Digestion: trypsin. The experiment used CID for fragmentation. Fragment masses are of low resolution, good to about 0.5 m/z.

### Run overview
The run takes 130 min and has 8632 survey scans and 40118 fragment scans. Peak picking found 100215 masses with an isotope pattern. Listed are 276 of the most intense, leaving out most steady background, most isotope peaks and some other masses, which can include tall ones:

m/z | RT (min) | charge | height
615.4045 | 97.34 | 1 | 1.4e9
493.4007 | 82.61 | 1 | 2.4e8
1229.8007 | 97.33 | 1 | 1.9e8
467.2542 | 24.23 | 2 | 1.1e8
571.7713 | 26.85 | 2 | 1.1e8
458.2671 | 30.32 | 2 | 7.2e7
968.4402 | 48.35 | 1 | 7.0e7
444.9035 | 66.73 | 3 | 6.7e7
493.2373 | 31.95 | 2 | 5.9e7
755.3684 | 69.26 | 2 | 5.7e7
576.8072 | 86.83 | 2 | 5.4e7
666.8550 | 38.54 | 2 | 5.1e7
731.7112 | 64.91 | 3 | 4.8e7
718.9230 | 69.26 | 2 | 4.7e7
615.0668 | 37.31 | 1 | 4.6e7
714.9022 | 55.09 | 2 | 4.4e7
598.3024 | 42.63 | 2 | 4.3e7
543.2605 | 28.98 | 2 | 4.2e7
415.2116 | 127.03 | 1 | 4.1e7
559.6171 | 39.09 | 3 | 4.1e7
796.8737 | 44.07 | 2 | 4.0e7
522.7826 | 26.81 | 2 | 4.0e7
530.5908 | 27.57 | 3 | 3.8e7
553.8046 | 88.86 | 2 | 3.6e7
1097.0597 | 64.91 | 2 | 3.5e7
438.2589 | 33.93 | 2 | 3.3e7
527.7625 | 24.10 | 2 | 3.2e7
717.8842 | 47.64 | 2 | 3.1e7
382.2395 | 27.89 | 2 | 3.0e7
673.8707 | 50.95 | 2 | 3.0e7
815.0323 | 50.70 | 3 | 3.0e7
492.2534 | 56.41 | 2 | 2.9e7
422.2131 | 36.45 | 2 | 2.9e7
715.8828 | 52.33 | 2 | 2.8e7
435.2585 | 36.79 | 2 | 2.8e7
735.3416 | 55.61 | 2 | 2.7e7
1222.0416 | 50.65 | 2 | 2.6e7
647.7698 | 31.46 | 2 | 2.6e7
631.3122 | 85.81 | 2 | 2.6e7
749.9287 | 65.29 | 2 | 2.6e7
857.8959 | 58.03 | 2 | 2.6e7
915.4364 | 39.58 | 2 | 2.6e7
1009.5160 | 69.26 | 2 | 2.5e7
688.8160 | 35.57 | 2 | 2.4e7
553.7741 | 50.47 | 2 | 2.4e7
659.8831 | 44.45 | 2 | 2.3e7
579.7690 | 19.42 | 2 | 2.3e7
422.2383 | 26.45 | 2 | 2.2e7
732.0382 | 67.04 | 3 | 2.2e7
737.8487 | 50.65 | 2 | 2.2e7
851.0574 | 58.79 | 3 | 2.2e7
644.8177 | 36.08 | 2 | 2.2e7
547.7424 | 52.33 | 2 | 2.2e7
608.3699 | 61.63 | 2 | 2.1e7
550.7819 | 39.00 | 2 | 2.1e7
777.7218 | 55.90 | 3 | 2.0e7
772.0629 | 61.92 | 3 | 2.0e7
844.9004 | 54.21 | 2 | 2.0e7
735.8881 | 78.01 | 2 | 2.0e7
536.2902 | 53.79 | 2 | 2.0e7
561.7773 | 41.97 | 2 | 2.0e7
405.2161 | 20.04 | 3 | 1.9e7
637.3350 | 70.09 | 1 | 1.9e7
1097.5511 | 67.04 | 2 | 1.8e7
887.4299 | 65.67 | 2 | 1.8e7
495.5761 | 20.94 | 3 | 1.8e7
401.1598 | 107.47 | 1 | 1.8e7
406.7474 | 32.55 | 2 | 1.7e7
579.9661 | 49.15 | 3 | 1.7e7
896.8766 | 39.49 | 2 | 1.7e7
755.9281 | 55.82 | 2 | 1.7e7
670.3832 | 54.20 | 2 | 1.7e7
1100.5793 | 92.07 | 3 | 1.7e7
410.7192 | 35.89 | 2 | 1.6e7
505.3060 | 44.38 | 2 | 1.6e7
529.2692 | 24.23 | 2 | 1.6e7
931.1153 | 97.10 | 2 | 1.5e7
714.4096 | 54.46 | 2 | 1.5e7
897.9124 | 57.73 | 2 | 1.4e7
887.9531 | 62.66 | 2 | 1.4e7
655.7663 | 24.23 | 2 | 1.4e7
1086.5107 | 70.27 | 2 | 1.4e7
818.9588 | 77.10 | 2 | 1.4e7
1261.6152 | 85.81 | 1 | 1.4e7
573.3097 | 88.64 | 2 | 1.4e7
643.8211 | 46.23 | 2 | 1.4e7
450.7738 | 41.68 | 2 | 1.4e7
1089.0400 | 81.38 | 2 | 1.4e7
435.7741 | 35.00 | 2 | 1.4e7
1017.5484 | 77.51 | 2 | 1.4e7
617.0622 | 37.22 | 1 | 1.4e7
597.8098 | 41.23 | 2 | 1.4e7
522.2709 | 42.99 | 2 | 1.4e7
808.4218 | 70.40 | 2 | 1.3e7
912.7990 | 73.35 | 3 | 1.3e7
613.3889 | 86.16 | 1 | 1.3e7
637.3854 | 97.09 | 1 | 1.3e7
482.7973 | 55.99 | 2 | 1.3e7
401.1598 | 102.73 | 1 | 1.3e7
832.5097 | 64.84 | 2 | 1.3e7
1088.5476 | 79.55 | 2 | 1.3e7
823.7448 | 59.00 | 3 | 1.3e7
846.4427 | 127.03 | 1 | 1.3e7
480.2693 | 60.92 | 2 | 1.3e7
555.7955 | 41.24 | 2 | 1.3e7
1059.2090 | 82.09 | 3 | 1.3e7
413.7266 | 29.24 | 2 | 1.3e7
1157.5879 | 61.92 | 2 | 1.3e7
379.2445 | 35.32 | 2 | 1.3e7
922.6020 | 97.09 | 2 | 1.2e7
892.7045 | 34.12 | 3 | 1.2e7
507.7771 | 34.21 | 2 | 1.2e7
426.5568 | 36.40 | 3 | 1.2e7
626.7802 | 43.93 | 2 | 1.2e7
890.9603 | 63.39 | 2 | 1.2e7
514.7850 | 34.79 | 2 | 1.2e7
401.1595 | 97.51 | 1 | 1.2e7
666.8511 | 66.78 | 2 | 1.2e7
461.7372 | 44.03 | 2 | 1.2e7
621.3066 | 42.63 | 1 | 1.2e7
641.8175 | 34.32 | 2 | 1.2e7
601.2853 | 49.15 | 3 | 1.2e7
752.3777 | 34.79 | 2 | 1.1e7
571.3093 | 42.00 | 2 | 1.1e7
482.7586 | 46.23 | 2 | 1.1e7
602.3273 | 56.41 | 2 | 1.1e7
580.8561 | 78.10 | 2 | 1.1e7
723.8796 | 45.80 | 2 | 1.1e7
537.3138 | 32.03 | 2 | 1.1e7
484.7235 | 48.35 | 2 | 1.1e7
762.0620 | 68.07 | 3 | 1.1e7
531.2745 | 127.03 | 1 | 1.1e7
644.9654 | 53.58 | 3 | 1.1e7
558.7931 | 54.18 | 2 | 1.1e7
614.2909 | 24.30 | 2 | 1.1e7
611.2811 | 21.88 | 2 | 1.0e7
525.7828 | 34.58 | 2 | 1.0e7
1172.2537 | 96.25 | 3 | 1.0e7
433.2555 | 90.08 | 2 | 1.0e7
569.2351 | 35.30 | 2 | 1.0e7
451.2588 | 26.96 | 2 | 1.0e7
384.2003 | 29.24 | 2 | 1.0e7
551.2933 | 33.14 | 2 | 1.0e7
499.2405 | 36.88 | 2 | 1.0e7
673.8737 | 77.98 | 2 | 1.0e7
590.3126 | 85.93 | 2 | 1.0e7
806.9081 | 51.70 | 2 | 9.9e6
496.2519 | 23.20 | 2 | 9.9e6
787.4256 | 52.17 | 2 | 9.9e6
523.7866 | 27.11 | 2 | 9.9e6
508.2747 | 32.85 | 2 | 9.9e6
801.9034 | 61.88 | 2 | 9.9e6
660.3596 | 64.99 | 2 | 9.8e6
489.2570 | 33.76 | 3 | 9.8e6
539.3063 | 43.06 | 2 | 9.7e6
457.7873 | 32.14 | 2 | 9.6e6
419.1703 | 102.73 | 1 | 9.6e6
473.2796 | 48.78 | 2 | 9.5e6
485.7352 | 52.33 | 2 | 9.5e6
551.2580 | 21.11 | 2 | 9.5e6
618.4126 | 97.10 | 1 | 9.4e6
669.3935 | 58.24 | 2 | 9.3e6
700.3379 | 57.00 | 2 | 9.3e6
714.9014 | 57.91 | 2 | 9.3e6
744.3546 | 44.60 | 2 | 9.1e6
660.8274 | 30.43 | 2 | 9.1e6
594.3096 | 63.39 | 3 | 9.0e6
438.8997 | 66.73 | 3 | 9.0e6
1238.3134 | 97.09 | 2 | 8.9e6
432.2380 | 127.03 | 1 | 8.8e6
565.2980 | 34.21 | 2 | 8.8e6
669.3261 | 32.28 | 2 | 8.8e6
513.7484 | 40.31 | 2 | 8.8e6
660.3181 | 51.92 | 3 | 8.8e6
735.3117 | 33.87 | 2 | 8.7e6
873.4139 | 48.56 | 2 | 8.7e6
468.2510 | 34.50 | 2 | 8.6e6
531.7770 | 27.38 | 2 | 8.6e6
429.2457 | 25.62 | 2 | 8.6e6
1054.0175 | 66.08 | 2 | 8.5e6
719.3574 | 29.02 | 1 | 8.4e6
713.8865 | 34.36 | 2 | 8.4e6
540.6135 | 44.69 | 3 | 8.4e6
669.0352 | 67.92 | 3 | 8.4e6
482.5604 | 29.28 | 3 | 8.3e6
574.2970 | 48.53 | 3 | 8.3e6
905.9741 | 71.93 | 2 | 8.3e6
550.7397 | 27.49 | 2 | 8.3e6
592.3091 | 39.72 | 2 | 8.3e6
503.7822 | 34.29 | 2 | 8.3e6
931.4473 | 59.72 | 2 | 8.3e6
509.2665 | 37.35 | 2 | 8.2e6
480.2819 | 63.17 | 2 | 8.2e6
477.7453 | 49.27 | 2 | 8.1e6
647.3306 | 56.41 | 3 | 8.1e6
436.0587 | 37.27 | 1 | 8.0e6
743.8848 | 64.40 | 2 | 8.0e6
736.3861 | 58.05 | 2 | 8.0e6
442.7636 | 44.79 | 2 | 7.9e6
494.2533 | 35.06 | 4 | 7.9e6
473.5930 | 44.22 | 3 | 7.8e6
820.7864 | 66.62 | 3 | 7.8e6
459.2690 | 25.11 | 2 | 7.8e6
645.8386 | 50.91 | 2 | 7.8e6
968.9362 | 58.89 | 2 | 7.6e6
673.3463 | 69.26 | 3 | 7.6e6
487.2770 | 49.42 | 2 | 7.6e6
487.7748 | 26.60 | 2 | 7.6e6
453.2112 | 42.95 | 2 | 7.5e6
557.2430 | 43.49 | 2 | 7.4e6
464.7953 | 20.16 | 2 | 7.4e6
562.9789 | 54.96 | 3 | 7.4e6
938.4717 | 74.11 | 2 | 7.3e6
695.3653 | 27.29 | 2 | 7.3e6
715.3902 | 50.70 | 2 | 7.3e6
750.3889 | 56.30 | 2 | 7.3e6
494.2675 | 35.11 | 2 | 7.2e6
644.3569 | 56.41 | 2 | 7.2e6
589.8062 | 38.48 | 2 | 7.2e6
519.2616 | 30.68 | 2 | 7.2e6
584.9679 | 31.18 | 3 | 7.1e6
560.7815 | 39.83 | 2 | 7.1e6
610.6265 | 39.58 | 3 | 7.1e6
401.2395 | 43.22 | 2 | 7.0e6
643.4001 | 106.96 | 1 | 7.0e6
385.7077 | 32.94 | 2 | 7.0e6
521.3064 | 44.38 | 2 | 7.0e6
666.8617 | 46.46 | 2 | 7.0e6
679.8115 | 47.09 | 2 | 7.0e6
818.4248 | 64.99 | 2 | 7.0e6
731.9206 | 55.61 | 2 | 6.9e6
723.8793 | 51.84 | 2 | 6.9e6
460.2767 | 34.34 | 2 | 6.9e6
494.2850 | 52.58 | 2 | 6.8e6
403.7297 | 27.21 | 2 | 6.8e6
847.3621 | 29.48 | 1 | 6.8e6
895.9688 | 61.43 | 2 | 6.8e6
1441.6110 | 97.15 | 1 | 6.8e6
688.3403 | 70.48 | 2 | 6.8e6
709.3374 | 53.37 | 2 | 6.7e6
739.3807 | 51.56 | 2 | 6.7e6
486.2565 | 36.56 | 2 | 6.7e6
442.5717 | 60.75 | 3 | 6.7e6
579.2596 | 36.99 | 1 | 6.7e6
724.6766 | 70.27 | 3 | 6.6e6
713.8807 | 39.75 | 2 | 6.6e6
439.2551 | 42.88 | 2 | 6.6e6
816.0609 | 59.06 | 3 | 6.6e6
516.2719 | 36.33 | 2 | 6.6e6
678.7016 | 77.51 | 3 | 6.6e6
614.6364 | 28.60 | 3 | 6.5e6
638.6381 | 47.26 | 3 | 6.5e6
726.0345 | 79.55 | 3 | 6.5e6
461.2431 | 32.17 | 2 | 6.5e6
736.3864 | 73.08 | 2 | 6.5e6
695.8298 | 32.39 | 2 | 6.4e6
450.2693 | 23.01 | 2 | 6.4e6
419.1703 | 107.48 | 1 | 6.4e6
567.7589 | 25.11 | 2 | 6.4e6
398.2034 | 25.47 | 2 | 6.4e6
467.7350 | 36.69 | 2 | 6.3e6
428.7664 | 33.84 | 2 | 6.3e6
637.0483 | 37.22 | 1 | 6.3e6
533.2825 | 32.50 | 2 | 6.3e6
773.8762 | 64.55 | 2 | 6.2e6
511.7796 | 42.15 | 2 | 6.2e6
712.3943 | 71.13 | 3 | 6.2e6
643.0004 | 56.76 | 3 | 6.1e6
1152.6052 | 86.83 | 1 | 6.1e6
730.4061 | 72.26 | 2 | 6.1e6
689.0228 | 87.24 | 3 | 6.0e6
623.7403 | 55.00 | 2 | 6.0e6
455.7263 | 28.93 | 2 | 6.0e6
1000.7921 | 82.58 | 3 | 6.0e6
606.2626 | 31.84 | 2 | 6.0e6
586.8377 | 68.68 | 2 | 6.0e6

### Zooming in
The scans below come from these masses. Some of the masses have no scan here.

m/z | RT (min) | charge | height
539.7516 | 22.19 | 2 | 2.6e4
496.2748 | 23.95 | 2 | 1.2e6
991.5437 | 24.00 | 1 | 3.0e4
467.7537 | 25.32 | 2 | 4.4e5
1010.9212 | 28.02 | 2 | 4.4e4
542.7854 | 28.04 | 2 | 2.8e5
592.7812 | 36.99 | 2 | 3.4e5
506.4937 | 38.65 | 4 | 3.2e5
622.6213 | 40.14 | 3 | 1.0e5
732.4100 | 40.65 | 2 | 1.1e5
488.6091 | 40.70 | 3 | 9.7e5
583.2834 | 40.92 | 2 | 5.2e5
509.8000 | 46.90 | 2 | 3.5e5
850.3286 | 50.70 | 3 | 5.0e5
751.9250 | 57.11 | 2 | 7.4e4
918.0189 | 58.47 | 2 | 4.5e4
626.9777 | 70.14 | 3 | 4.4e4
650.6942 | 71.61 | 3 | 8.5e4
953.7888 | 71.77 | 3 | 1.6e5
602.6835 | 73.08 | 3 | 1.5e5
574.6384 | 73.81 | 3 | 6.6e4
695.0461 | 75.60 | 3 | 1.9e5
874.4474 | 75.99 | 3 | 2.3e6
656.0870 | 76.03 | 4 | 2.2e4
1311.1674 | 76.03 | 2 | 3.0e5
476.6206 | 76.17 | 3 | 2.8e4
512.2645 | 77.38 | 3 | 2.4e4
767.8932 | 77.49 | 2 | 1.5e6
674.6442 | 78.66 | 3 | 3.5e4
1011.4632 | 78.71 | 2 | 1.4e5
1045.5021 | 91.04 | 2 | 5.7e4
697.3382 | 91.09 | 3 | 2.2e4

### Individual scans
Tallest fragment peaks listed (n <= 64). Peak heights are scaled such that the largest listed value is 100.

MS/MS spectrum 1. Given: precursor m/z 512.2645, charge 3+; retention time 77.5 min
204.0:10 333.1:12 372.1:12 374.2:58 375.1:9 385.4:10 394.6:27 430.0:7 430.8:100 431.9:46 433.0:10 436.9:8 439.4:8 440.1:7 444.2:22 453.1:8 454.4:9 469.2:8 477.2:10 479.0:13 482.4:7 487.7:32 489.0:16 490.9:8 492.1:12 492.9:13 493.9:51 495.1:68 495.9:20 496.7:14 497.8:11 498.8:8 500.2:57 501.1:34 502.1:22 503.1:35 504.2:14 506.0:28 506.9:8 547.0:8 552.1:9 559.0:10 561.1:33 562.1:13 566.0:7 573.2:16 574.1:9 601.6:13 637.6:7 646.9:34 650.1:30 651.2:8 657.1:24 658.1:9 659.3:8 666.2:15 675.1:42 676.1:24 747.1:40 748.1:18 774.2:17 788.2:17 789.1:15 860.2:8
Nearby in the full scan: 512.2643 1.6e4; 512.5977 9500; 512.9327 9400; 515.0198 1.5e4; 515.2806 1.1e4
Peak annotations:
430.8 → y7^2
374.2 → y6^2
675.1 → b6
747.1 → y6
646.9 → y11^2
561.1 → y5
487.7 → b8^2
394.6 → b7^2
657.1 → b6-18 or b11-18^2
676.1 → b6 isotope
748.1 → y6 isotope
788.2 → b7
573.2 → y10^2
666.2 → b11^2
601.6 → b10^2
562.1 → y5 isotope
333.1 → y3
204.0 → y2
552.1 → b9^2
860.2 → y7
637.6 → y11-18^2
Ranking:
- ELFEGVLWEVEGK | 99%

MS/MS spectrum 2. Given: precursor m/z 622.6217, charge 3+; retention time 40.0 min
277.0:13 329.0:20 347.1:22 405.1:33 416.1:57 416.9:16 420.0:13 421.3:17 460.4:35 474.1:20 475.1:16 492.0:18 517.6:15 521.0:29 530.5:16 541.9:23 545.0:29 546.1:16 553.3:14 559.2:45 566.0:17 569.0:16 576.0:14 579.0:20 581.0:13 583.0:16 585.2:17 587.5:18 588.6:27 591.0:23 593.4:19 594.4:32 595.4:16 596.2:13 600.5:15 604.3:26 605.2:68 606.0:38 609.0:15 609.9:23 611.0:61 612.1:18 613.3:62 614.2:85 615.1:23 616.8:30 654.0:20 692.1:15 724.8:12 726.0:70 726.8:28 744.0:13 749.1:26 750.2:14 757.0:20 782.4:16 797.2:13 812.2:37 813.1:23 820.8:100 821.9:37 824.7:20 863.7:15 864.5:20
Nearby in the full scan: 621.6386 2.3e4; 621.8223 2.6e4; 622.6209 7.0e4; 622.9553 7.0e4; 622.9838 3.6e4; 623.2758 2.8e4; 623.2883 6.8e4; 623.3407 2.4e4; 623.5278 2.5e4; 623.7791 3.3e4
Peak annotations:
726.0 → b12^2
416.1 → y4
559.2 → b9^2
812.2 → y14^2
594.4 → y10^2
545.0 → y5
749.1 → y7
587.5 → b10^2
566.0 → b5
416.9 → y4 isotope
692.1 → y6
750.2 → y7 isotope
420.0 → b7^2
Ranking:
- NKPEPIC(cam)YDGFEPSGR | 99%

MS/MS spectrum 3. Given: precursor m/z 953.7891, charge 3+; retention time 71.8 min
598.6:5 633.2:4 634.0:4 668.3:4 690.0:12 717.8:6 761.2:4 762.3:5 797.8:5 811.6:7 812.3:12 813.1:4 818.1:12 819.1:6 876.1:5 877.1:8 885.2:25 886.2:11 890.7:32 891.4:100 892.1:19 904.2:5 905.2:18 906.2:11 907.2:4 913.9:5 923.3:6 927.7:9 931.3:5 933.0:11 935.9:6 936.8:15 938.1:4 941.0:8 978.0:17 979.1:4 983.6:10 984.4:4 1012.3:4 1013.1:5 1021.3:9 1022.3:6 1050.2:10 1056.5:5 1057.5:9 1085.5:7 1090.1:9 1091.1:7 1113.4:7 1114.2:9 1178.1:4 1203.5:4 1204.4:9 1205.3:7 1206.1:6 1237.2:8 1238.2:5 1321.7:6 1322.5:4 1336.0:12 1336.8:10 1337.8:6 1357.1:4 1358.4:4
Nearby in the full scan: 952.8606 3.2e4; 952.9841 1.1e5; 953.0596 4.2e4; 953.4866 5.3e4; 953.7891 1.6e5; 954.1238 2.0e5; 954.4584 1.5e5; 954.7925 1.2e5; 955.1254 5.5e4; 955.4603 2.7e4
Peak annotations:
891.4 → y24^3
885.2 → b15^2
905.2 → y9 or y17^2
978.0 → b17^2
812.3 → b14^2
690.0 → y6
818.1 → y8
1336.0 → y24^2
1050.2 → b9
983.6 → y18^2
1090.1 → y11
1021.3 → b18^2
1114.2 → b21^2
1237.2 → y12
877.1 → b8-17
1091.1 → y11 isotope
1085.5 → b20^2
1113.4 → y20^2
819.1 → y8 isotope
762.3 → b13^2
1238.2 → y12 isotope
1358.4 → b12-18
634.0 → b6
633.2 → y5
761.2 → y7
Ranking:
- TSPYGQIFRPDNFVFGQSGAGNN(deam)WAK | 50%
- TSPYGQIFRPDNFVFGQSGAGN(deam)NWAK | 45%

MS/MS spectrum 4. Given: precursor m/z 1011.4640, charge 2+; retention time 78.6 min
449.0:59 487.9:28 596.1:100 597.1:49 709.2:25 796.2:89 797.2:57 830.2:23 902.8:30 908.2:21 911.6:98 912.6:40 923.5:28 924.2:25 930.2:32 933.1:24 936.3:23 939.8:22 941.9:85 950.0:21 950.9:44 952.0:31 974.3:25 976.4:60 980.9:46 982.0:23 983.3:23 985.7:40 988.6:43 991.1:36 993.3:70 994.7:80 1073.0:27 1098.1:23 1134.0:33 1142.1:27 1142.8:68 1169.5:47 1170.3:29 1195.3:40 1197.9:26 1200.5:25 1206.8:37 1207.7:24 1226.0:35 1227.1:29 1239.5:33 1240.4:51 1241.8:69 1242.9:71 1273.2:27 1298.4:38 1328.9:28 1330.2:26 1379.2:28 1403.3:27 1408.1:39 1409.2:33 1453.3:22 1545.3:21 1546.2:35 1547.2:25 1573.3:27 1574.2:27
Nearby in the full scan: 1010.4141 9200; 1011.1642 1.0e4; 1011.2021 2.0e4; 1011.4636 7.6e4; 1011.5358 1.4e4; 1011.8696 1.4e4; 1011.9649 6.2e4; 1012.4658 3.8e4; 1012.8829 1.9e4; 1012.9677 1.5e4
Peak annotations:
596.1 → y5
796.2 → y7
449.0 → y4
797.2 → y7 isotope
597.1 → y5 isotope
1573.3 → b13
1574.2 → b13 isotope
1200.5 → y10
924.2 → y8
709.2 → y6
933.1 → b8-18
830.2 → y14^2
1098.1 → b9
1545.3 → y13
Ranking:
- EAYLSEEEFQSIFGMNK | 99%

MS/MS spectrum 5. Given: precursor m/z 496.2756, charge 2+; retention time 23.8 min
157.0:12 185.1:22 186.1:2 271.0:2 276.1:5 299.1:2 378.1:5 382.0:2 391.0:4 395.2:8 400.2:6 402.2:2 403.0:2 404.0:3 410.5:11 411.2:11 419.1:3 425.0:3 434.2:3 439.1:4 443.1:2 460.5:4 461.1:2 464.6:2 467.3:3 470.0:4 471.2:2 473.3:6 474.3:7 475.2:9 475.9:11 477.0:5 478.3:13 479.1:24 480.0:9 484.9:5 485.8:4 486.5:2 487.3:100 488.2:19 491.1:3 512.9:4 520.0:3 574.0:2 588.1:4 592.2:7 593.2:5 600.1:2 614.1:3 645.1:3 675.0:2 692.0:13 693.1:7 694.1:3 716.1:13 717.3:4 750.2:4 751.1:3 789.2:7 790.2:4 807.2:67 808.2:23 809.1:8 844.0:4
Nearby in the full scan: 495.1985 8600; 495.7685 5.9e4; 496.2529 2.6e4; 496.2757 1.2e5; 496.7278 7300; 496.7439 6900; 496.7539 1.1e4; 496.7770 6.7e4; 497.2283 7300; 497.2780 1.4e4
Peak annotations:
487.3 → prec-18^2
807.2 → y9
479.1 → y5
808.2 → y9 isotope
185.1 → b2
157.0 → a2
480.0 → y5 isotope
395.2 → y9-18^2
789.2 → y9-18
592.2 → y6
378.1 → y4
750.2 → y8
614.1 → b7
271.0 → a4
382.0 → b5-18
299.1 → b4
Ranking:
- ALGGTITGSSK | 99%

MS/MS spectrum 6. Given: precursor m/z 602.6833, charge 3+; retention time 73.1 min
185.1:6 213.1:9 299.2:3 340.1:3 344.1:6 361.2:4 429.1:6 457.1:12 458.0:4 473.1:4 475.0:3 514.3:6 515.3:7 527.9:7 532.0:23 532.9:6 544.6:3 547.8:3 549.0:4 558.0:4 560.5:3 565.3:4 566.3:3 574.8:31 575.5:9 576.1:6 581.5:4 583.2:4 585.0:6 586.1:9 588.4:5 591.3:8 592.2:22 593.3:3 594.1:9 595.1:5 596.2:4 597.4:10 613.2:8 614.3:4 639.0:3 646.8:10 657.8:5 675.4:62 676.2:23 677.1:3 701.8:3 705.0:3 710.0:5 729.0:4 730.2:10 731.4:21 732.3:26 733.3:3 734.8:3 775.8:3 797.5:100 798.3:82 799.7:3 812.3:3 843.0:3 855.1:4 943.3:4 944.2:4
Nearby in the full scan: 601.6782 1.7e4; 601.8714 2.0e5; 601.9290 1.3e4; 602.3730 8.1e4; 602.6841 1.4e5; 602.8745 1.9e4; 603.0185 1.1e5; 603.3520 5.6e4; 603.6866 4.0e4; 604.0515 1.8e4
Peak annotations:
797.5 → y14^2
675.4 → y12^2
732.3 → y13^2
532.0 → y14^3
457.1 → b4
597.4 → y10^2
646.8 → y11^2 or b12^2
213.1 → b2
613.2 → b6
515.3 → y4
344.1 → b3
185.1 → a2
458.0 → b4 isotope
614.3 → b6 isotope
Ranking:
- LVMLGVPNKPLELHVF | 99%

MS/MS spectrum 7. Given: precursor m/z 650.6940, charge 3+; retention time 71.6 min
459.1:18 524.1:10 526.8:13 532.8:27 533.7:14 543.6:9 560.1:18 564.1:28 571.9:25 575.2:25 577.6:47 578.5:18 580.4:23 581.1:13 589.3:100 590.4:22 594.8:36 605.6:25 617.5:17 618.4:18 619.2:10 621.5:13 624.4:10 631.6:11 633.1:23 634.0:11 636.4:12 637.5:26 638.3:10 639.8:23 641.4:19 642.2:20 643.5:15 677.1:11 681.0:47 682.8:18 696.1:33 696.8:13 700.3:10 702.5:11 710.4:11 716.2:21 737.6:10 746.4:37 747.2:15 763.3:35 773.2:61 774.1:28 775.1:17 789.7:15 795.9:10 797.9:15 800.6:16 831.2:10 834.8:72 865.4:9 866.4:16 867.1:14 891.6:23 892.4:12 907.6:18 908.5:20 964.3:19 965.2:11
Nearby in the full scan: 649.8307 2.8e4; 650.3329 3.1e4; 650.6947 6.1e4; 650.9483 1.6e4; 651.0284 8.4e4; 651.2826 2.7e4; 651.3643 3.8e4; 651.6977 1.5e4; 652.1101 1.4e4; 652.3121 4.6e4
Peak annotations:
589.3 → b10^2
746.4 → b14^2
696.1 → b13^2
532.8 → b9^2
571.9 → y12^2
867.1 → b17^2
Ranking:
- EHDLSLLQQLGGVTGLAAK | 99%

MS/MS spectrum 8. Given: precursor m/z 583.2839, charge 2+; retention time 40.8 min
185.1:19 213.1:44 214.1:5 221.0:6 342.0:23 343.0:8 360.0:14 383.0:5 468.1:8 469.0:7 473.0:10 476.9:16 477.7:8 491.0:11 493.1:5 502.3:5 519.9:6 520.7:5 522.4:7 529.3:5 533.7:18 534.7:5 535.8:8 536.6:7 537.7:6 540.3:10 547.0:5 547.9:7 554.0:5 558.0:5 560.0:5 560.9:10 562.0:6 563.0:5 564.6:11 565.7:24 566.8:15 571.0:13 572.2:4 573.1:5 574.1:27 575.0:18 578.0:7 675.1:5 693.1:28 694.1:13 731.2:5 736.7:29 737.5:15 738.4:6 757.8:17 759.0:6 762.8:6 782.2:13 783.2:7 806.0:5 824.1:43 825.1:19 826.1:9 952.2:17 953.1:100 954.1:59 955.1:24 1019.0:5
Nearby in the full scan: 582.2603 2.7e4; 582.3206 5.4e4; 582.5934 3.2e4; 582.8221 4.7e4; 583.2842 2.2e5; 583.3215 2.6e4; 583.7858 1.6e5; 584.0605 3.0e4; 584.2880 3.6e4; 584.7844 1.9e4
Peak annotations:
953.1 → y8
954.1 → y8 isotope
213.1 → b2
824.1 → y7
693.1 → y6
574.1 → prec-18^2
342.0 → b3
825.1 → y7 isotope
185.1 → a2
533.7 → y9^2
476.9 → y8^2
360.0 → y3
694.1 → y6 isotope
491.0 → y4
473.0 → b4
578.0 → y5
Ranking:
- VLEMDSMNVK | 99%

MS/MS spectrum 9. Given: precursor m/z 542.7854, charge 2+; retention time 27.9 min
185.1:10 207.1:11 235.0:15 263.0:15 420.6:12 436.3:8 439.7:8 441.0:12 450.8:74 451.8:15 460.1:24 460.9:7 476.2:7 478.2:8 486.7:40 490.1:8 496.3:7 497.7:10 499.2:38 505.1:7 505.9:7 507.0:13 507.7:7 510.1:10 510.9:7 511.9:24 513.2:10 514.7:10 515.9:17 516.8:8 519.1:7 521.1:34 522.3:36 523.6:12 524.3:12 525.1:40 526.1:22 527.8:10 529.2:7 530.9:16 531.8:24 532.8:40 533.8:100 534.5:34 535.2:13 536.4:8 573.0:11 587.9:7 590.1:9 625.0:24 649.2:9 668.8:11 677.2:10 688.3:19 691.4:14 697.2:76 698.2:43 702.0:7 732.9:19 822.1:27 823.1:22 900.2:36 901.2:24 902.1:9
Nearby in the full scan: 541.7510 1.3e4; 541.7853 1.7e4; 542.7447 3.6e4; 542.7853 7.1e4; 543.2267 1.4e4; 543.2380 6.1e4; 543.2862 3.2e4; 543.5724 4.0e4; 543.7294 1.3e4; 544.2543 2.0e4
Peak annotations:
533.8 → prec-18^2
450.8 → y8^2
499.2 → y9^2
900.2 → y8
534.5 → prec-17^2
460.1 → y4
511.9 → b5
625.0 → b6
901.2 → y8 isotope
573.0 → y5
185.1 → b2
490.1 → y9-18^2
460.9 → y4 isotope
702.0 → y6
Ranking:
- SPPTELPTSR | 95%

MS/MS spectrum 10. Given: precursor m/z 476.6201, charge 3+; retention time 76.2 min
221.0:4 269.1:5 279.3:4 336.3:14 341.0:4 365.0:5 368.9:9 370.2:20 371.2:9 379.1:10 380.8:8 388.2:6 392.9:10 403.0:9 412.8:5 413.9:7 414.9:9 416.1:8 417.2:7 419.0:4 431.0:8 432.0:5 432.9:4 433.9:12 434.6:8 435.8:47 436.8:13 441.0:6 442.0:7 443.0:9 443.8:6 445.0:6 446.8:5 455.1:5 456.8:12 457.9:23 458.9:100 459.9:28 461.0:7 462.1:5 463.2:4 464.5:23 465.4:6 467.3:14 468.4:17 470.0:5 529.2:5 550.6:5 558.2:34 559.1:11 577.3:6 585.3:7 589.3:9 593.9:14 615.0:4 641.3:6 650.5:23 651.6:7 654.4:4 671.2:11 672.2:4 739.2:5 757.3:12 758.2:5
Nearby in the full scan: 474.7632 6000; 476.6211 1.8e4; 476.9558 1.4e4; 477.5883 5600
Peak annotations:
435.8 → b9^2
558.2 → y5
650.5 → y12^2
464.5 → b10^2
370.2 → y3-18 or b8-18^2
336.3 → y6^2
593.9 → y11^2
757.3 → b8
671.2 → y6
559.1 → y5 isotope
392.9 → y7^2
379.1 → b8^2
442.0 → b5
388.2 → y3
529.2 → y10^2
758.2 → b8 isotope
672.2 → y6 isotope
Ranking:
- GALEATTLIGLLQK | 99%

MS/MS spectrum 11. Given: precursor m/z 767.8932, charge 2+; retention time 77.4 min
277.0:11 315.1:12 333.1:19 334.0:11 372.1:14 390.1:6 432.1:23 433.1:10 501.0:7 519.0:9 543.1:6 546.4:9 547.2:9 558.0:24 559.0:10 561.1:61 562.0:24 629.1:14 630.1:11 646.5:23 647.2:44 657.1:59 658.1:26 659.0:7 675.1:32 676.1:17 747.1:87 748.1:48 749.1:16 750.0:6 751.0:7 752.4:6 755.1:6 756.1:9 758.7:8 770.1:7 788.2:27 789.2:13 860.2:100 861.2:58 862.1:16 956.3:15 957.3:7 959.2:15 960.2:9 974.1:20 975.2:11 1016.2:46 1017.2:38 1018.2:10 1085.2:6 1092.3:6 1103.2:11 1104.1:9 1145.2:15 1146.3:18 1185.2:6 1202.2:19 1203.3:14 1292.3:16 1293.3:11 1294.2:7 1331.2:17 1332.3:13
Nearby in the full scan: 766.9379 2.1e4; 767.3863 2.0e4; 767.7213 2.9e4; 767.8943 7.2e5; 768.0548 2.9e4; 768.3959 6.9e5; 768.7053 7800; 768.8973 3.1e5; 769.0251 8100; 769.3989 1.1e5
Same neutral mass as scan 1, at another charge and at about the same time. Shared peaks include scan 1's b6, b7, y3, y5, y6, y7 and y11^2.
Peak annotations:
860.2 → y7
747.1 → y6
561.1 → y5
657.1 → b6-18
861.2 → y7 isotope
748.1 → y6 isotope
1016.2 → y9
647.2 → y11^2
1017.2 → y9 isotope
675.1 → b6
788.2 → b7
658.1 → b6-18 isotope
558.0 → b5-18
562.0 → y5 isotope
432.1 → y4
974.1 → b8
1202.2 → b10
333.1 → y3
676.1 → b6 isotope
1331.2 → b11
1292.3 → y11
1145.2 → y10
956.3 → b8-18
959.2 → y8
1203.3 → b10 isotope
372.1 → b3-18
1332.3 → b11 isotope
789.2 → b7 isotope
1103.2 → b9
1293.3 → y11 isotope
975.2 → b8 isotope
559.0 → b5-18 isotope
519.0 → b4
1104.1 → b9 isotope
960.2 → y8 isotope
758.7 → prec-18^2
957.3 → b8-18 isotope
770.1 → b7-18
501.0 → b4-18
543.1 → y5-18
1085.2 → b9-18
390.1 → b3
1185.2 → b10-17
Ranking:
- ELFEGVLWEVEGK | 99%

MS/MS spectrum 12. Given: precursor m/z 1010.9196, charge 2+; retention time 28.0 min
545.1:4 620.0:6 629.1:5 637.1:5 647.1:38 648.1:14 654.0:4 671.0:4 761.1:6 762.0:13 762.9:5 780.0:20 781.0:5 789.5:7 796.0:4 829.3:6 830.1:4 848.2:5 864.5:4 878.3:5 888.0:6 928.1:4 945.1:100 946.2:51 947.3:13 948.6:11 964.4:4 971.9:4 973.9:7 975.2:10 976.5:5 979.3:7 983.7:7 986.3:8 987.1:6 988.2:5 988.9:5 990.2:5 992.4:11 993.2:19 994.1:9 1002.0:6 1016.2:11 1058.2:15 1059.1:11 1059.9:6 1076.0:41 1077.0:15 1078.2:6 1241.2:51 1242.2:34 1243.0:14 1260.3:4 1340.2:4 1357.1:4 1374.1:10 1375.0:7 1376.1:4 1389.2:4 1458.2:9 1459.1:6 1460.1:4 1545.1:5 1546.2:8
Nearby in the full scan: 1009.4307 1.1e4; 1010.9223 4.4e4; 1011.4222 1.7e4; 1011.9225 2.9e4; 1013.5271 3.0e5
Peak annotations:
945.1 → y10
946.2 → y10 isotope
1241.2 → y13
1076.0 → b10
647.1 → y7
1242.2 → y13 isotope
780.0 → b7
1058.2 → b10-18
1077.0 → b10 isotope
648.1 → y7 isotope
762.0 → b7-18
1016.2 → y11
1374.1 → b13
1458.2 → y15
1375.0 → b13 isotope
761.1 → y8
1459.1 → y15 isotope
620.0 → b6
848.2 → y9
762.9 → b7-18 isotope
781.0 → b7 isotope
629.1 → y7-18
1357.1 → b13-17
1260.3 → b12
928.1 → y10-17
545.1 → b5-18
Ranking:
- C(cam)SDLSGC(cam)PQAPSNPGGDSSK | 90%

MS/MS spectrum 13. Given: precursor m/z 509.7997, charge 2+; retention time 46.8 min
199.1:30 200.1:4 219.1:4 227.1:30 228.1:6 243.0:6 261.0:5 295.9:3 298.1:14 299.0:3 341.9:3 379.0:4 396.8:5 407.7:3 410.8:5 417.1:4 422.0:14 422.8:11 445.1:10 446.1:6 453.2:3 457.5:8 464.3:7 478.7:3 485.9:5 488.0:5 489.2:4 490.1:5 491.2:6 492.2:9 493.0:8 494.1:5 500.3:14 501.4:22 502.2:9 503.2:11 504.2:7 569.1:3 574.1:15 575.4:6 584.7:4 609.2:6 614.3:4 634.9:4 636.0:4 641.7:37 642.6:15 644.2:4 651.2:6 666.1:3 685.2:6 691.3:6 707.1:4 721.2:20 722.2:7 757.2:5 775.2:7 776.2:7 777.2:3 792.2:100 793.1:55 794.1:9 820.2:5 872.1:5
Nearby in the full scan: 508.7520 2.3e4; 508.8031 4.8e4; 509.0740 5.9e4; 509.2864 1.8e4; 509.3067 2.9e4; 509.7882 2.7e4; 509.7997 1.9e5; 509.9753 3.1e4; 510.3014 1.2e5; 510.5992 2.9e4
Peak annotations:
792.2 → y7
793.1 → y7 isotope
227.1 → b2
199.1 → a2
501.4 → prec-17^2
721.2 → y6
574.1 → y5 or b5
298.1 → b3
445.1 → y4 or b4
722.2 → y6 isotope
775.2 → y7-17
243.0 → y2-17
417.1 → a4
Ranking:
- LIAFEGQLK | 98%

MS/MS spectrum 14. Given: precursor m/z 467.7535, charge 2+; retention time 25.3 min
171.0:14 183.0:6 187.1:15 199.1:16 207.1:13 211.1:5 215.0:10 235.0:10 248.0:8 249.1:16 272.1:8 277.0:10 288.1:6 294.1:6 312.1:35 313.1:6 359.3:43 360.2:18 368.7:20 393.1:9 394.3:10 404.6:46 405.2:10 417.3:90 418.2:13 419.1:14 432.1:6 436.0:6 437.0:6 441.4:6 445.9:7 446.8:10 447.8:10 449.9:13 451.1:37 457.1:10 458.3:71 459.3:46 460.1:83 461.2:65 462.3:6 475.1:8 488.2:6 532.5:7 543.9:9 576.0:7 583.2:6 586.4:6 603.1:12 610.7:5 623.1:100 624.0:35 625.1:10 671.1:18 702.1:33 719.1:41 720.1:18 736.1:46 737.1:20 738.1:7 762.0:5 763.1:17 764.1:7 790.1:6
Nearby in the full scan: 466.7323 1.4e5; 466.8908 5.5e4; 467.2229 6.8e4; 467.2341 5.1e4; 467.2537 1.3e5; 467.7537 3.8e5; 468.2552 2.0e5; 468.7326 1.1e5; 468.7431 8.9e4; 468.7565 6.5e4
Peak annotations:
623.1 → y5
417.3 → y7^2
460.1 → y4
458.3 → prec-18^2
736.1 → y6
359.3 → y3
624.0 → y5 isotope
312.1 → b3
737.1 → y6 isotope
368.7 → y6^2
199.1 → b2
171.0 → a2
457.1 → b4-18
475.1 → b4
272.1 → y2
576.0 → b5
294.1 → b3-18
Ranking:
- TPIYTSPR | 90%

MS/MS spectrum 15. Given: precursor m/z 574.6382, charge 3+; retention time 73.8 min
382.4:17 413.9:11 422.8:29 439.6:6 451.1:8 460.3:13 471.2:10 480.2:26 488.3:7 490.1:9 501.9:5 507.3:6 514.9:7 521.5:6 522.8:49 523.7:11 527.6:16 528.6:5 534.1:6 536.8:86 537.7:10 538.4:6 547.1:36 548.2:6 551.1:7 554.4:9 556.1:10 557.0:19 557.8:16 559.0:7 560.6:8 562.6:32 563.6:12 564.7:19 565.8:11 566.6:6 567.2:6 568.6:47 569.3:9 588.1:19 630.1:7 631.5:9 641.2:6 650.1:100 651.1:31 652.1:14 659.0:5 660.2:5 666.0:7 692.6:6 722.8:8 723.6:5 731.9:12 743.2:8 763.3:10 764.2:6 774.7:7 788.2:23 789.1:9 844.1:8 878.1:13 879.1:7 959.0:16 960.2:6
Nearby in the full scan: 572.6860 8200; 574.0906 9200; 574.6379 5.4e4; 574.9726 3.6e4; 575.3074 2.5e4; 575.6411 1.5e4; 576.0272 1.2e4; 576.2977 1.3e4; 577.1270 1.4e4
Peak annotations:
650.1 → y6
536.8 → b10^2
568.6 → prec-18^3
547.1 → y5
651.1 → y6 isotope
422.8 → b8^2
480.2 → b9^2
788.2 → b15^2
588.1 → b11^2
959.0 → b9
527.6 → b10-18^2
460.3 → y4
878.1 → y8
731.9 → b14^2
413.9 → b4
763.3 → y7
471.2 → b9-18^2
631.5 → b12^2
490.1 → y9^2
844.1 → b8
743.2 → b7
630.1 → b6
879.1 → y8 isotope
439.6 → y8^2
960.2 → b9 isotope
548.2 → y5 isotope
764.2 → y7 isotope
Ranking:
- GKVESELTDICSSILK | 99%

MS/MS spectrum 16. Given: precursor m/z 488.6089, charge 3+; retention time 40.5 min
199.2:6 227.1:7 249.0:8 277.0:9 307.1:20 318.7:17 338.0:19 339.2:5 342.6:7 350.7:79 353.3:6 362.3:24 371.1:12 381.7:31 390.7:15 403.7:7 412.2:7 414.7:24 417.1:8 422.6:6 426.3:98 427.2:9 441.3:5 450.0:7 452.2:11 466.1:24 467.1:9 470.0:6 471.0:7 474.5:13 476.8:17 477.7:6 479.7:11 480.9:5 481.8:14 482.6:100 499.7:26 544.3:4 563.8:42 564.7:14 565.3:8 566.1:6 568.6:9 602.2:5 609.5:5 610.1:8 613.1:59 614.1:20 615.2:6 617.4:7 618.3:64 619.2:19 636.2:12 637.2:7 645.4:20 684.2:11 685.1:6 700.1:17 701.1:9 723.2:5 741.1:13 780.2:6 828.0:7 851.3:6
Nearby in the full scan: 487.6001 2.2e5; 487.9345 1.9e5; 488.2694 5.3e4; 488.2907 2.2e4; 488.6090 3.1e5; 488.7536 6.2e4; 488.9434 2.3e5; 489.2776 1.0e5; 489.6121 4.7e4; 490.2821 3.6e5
Peak annotations:
482.6 → prec-18^3
426.3 → b9^2
613.1 → y4
563.8 → b11^2
381.7 → b8-18^2
499.7 → b10^2
414.7 → y7^2
466.1 → y3
362.3 → b7^2
307.1 → y4^2
614.1 → y4 isotope
645.4 → b12^2 or y12-18^2
338.0 → y2
318.7 → b6^2
390.7 → b8^2
741.1 → y6
371.1 → y6^2
636.2 → b6
452.2 → b4
684.2 → y5
467.1 → y3 isotope
417.1 → b9-18^2
565.3 → b5
450.0 → y8^2
637.2 → b6 isotope
780.2 → b8
851.3 → b9
723.2 → b7
Ranking:
- RPVVIASGAFQYR | 99%

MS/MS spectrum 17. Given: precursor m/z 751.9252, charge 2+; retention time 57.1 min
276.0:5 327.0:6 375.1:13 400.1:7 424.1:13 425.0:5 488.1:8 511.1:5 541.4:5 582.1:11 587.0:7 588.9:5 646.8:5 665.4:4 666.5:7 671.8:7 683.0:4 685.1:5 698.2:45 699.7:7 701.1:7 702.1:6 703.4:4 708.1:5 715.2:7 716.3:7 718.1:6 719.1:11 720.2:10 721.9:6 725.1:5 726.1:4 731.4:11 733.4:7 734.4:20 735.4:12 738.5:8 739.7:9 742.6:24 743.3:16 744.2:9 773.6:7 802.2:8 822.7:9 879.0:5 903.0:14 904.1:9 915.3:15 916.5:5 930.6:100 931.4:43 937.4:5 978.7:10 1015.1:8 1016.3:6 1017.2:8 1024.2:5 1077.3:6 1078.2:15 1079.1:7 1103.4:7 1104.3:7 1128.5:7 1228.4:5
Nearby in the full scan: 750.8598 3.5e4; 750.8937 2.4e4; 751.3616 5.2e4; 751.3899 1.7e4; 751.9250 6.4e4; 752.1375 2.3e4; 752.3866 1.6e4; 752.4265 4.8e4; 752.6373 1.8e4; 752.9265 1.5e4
Peak annotations:
698.2 → y6-17
742.6 → prec-18^2
903.0 → y8
375.1 → y3
582.1 → b7-18
904.1 → y8 isotope
488.1 → y4
802.2 → y7
701.1 → b8
715.2 → y6
400.1 → b5
1103.4 → y10
1128.5 → b12
587.0 → y5
1228.4 → y12-17
276.0 → y2
683.0 → b8-18
Ranking:
- SGLAASLTSQVLVEK | 99%

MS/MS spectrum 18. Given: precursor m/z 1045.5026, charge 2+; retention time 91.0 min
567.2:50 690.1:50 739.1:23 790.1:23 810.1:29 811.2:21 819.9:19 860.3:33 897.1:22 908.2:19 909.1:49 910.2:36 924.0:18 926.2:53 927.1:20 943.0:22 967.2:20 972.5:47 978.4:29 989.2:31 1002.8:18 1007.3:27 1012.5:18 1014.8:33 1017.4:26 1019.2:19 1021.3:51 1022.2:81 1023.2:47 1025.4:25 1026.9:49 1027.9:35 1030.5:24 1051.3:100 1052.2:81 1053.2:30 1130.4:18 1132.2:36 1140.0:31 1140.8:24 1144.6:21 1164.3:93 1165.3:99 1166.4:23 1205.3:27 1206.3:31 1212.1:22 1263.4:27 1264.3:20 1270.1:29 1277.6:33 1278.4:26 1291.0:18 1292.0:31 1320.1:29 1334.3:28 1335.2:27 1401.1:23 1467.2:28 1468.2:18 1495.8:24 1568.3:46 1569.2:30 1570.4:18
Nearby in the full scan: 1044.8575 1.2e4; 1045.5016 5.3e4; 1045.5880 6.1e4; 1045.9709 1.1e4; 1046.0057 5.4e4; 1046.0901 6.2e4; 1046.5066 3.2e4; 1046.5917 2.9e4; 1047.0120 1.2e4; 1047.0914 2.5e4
Peak annotations:
690.1 → y6
1568.3 → y14
860.3 → y8
989.2 → y9
1569.2 → y14 isotope
1320.1 → y12
1467.2 → y13
1205.3 → y11
1468.2 → y13 isotope
Ranking:
- GFGFITFDSEEAVDDLLSK | 90%

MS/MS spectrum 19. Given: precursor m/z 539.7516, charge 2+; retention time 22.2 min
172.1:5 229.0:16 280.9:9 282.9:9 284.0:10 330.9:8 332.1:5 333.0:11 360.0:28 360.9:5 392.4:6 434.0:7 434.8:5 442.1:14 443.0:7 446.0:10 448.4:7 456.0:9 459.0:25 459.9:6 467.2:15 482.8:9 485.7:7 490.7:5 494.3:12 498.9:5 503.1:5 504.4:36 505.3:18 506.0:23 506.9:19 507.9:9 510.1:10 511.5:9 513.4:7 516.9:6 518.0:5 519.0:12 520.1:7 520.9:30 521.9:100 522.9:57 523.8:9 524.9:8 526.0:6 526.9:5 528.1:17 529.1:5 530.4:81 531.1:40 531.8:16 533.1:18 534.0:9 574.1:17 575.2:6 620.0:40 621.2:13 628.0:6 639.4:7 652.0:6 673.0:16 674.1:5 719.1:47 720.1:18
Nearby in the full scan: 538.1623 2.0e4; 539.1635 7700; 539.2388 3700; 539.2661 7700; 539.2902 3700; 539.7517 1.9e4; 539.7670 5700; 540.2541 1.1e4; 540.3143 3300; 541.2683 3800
Peak annotations:
530.4 → prec-18^2
719.1 → y7
620.0 → y6
360.0 → b4
459.0 → b5
720.1 → y7 isotope
574.1 → b6
229.0 → b3
442.1 → b5-17
621.2 → y6 isotope
333.0 → y3
482.8 → y10^2
434.0 → y4
459.9 → b5 isotope
575.2 → b6 isotope
360.9 → b4 isotope
172.1 → b2
Ranking:
- NGGMVDATTGR | 99%

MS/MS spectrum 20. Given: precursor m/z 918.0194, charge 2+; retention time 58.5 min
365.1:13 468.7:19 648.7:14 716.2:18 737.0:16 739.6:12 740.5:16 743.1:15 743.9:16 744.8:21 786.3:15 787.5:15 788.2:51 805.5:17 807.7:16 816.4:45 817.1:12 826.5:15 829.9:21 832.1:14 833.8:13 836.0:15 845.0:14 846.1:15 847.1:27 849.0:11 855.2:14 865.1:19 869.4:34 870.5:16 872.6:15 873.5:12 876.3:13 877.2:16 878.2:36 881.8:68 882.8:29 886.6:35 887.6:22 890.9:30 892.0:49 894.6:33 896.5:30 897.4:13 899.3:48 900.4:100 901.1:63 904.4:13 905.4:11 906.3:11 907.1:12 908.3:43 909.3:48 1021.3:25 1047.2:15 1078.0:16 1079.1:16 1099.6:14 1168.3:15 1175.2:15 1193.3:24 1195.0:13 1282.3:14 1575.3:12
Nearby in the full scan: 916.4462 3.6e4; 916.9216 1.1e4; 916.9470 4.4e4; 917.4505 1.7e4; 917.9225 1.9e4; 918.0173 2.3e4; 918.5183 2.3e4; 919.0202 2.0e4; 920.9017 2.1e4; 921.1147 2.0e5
Peak annotations: nothing assigned
Ranking: no reliable match

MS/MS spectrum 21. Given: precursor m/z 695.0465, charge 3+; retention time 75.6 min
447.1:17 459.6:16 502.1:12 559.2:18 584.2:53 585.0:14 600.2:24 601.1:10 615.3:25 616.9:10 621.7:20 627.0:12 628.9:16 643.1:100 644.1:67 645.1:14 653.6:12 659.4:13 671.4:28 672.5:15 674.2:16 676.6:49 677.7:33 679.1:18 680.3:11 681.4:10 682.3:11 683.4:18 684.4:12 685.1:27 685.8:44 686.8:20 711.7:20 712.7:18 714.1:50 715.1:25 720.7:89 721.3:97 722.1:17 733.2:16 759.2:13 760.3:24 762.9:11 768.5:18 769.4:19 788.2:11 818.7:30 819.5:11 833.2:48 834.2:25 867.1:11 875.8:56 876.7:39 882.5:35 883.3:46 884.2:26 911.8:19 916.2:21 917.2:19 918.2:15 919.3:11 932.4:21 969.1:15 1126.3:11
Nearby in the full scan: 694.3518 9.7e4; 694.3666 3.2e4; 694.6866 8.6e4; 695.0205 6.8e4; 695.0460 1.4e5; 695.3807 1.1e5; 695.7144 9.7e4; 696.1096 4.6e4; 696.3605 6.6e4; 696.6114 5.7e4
Peak annotations:
643.1 → y5
721.3 → b14^2
584.2 → y11^2
714.1 → y6
685.8 → b13^2
818.7 → b16^2
715.1 → y6 isotope
600.2 → b11^2
916.2 → b8
769.4 → b15^2 or b7-18
911.8 → b17^2
559.2 → b5
447.1 → y3
628.9 → b12^2
674.2 → b6
762.9 → y14^2
Ranking:
- KLFGIDIEPADGLAPVWNK | 99%

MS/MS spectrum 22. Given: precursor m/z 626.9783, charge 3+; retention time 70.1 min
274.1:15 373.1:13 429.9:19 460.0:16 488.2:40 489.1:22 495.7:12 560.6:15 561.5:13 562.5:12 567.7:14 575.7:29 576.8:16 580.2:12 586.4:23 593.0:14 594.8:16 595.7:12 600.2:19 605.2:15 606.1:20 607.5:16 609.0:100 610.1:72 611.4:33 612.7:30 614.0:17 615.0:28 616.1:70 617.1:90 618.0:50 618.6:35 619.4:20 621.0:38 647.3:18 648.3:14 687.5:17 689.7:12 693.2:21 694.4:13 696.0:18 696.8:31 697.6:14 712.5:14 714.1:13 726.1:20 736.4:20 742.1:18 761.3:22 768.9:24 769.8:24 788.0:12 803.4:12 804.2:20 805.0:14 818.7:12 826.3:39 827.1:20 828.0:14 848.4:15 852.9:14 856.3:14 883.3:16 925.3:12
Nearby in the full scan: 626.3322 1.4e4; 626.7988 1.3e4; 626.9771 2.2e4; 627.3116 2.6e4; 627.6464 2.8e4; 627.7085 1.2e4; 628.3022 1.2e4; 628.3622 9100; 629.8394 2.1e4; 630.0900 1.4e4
Peak annotations:
616.1 → y5
488.2 → y4
826.3 → y13^2
621.0 → prec-18^3
696.8 → b11^2
274.1 → y2
852.9 → b14^2
712.5 → b6
373.1 → y3
495.7 → b8^2
803.4 → b13^2
Ranking:
- INISHFYDC(cam)LQDVVR | 99%

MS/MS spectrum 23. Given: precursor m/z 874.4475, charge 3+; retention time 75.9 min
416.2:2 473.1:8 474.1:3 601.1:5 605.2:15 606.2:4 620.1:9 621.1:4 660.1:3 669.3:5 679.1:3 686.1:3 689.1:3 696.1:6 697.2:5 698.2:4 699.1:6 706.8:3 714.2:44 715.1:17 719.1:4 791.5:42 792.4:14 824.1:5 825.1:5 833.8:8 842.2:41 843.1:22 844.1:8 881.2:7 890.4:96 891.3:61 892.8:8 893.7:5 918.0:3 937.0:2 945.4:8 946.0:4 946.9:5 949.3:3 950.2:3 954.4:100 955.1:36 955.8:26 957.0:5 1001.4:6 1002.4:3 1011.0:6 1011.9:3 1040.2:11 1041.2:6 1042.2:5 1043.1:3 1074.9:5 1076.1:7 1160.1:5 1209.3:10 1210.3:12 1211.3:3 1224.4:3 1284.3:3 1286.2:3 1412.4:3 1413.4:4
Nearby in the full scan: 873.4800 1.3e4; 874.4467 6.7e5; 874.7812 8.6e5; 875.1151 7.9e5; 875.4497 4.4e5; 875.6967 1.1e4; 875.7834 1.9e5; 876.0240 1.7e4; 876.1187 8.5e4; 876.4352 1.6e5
Peak annotations:
954.4 → y16^2
890.4 → y15^2
714.2 → b6
791.5 → y13^2
842.2 → b7
843.1 → b7 isotope
715.1 → b6 isotope
605.2 → y10^2
1040.2 → b9
1209.3 → y10
620.1 → y5
473.1 → y4
1041.2 → b9 isotope
696.1 → b6-18
1001.4 → b17^2
1011.0 → y17^2
1074.9 → b18^2
601.1 → b5
1160.1 → b20^2
669.3 → y11^2
621.1 → y5 isotope
949.3 → y8
474.1 → y4 isotope
1412.4 → b12
706.8 → b12^2
686.1 → a6
416.2 → y3
Ranking:
- IETQEIQPTPFQPYTEVFGIQR | 99%

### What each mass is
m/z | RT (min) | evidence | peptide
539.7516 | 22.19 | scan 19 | NGGMVDATTGR
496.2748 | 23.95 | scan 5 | ALGGTITGSSK
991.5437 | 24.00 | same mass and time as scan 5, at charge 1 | ALGGTITGSSK
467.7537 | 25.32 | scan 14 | TPIYTSPR
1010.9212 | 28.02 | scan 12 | C(cam)SDLSGC(cam)PQAPSNPGGDSSK
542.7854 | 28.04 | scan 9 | SPPTELPTSR
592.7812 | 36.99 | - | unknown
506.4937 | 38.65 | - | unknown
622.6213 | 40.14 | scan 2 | NKPEPIC(cam)YDGFEPSGR
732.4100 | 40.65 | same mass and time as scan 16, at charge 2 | RPVVIASGAFQYR
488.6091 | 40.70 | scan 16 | RPVVIASGAFQYR
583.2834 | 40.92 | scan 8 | VLEMDSMNVK
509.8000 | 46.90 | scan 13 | LIAFEGQLK
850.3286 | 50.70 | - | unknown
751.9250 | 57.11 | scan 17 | SGLAASLTSQVLVEK
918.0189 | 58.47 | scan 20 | unknown
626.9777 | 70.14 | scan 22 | INISHFYDC(cam)LQDVVR
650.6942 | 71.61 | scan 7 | EHDLSLLQQLGGVTGLAAK
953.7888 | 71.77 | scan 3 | TSPYGQIFRPDNFVFGQSGAGNN(deam)WAK (site uncertain)
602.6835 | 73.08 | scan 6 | LVMLGVPNKPLELHVF
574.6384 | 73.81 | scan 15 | GKVESELTDICSSILK
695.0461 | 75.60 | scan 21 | KLFGIDIEPADGLAPVWNK
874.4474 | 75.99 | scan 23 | IETQEIQPTPFQPYTEVFGIQR
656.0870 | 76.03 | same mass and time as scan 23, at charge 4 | IETQEIQPTPFQPYTEVFGIQR
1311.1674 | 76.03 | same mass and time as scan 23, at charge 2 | IETQEIQPTPFQPYTEVFGIQR
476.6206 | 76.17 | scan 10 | GALEATTLIGLLQK
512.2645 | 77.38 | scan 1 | ELFEGVLWEVEGK
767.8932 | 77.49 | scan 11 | ELFEGVLWEVEGK
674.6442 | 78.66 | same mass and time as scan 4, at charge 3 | EAYLSEEEFQSIFGMNK
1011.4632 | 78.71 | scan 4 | EAYLSEEEFQSIFGMNK
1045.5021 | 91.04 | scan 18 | GFGFITFDSEEAVDDLLSK
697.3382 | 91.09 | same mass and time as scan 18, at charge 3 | GFGFITFDSEEAVDDLLSK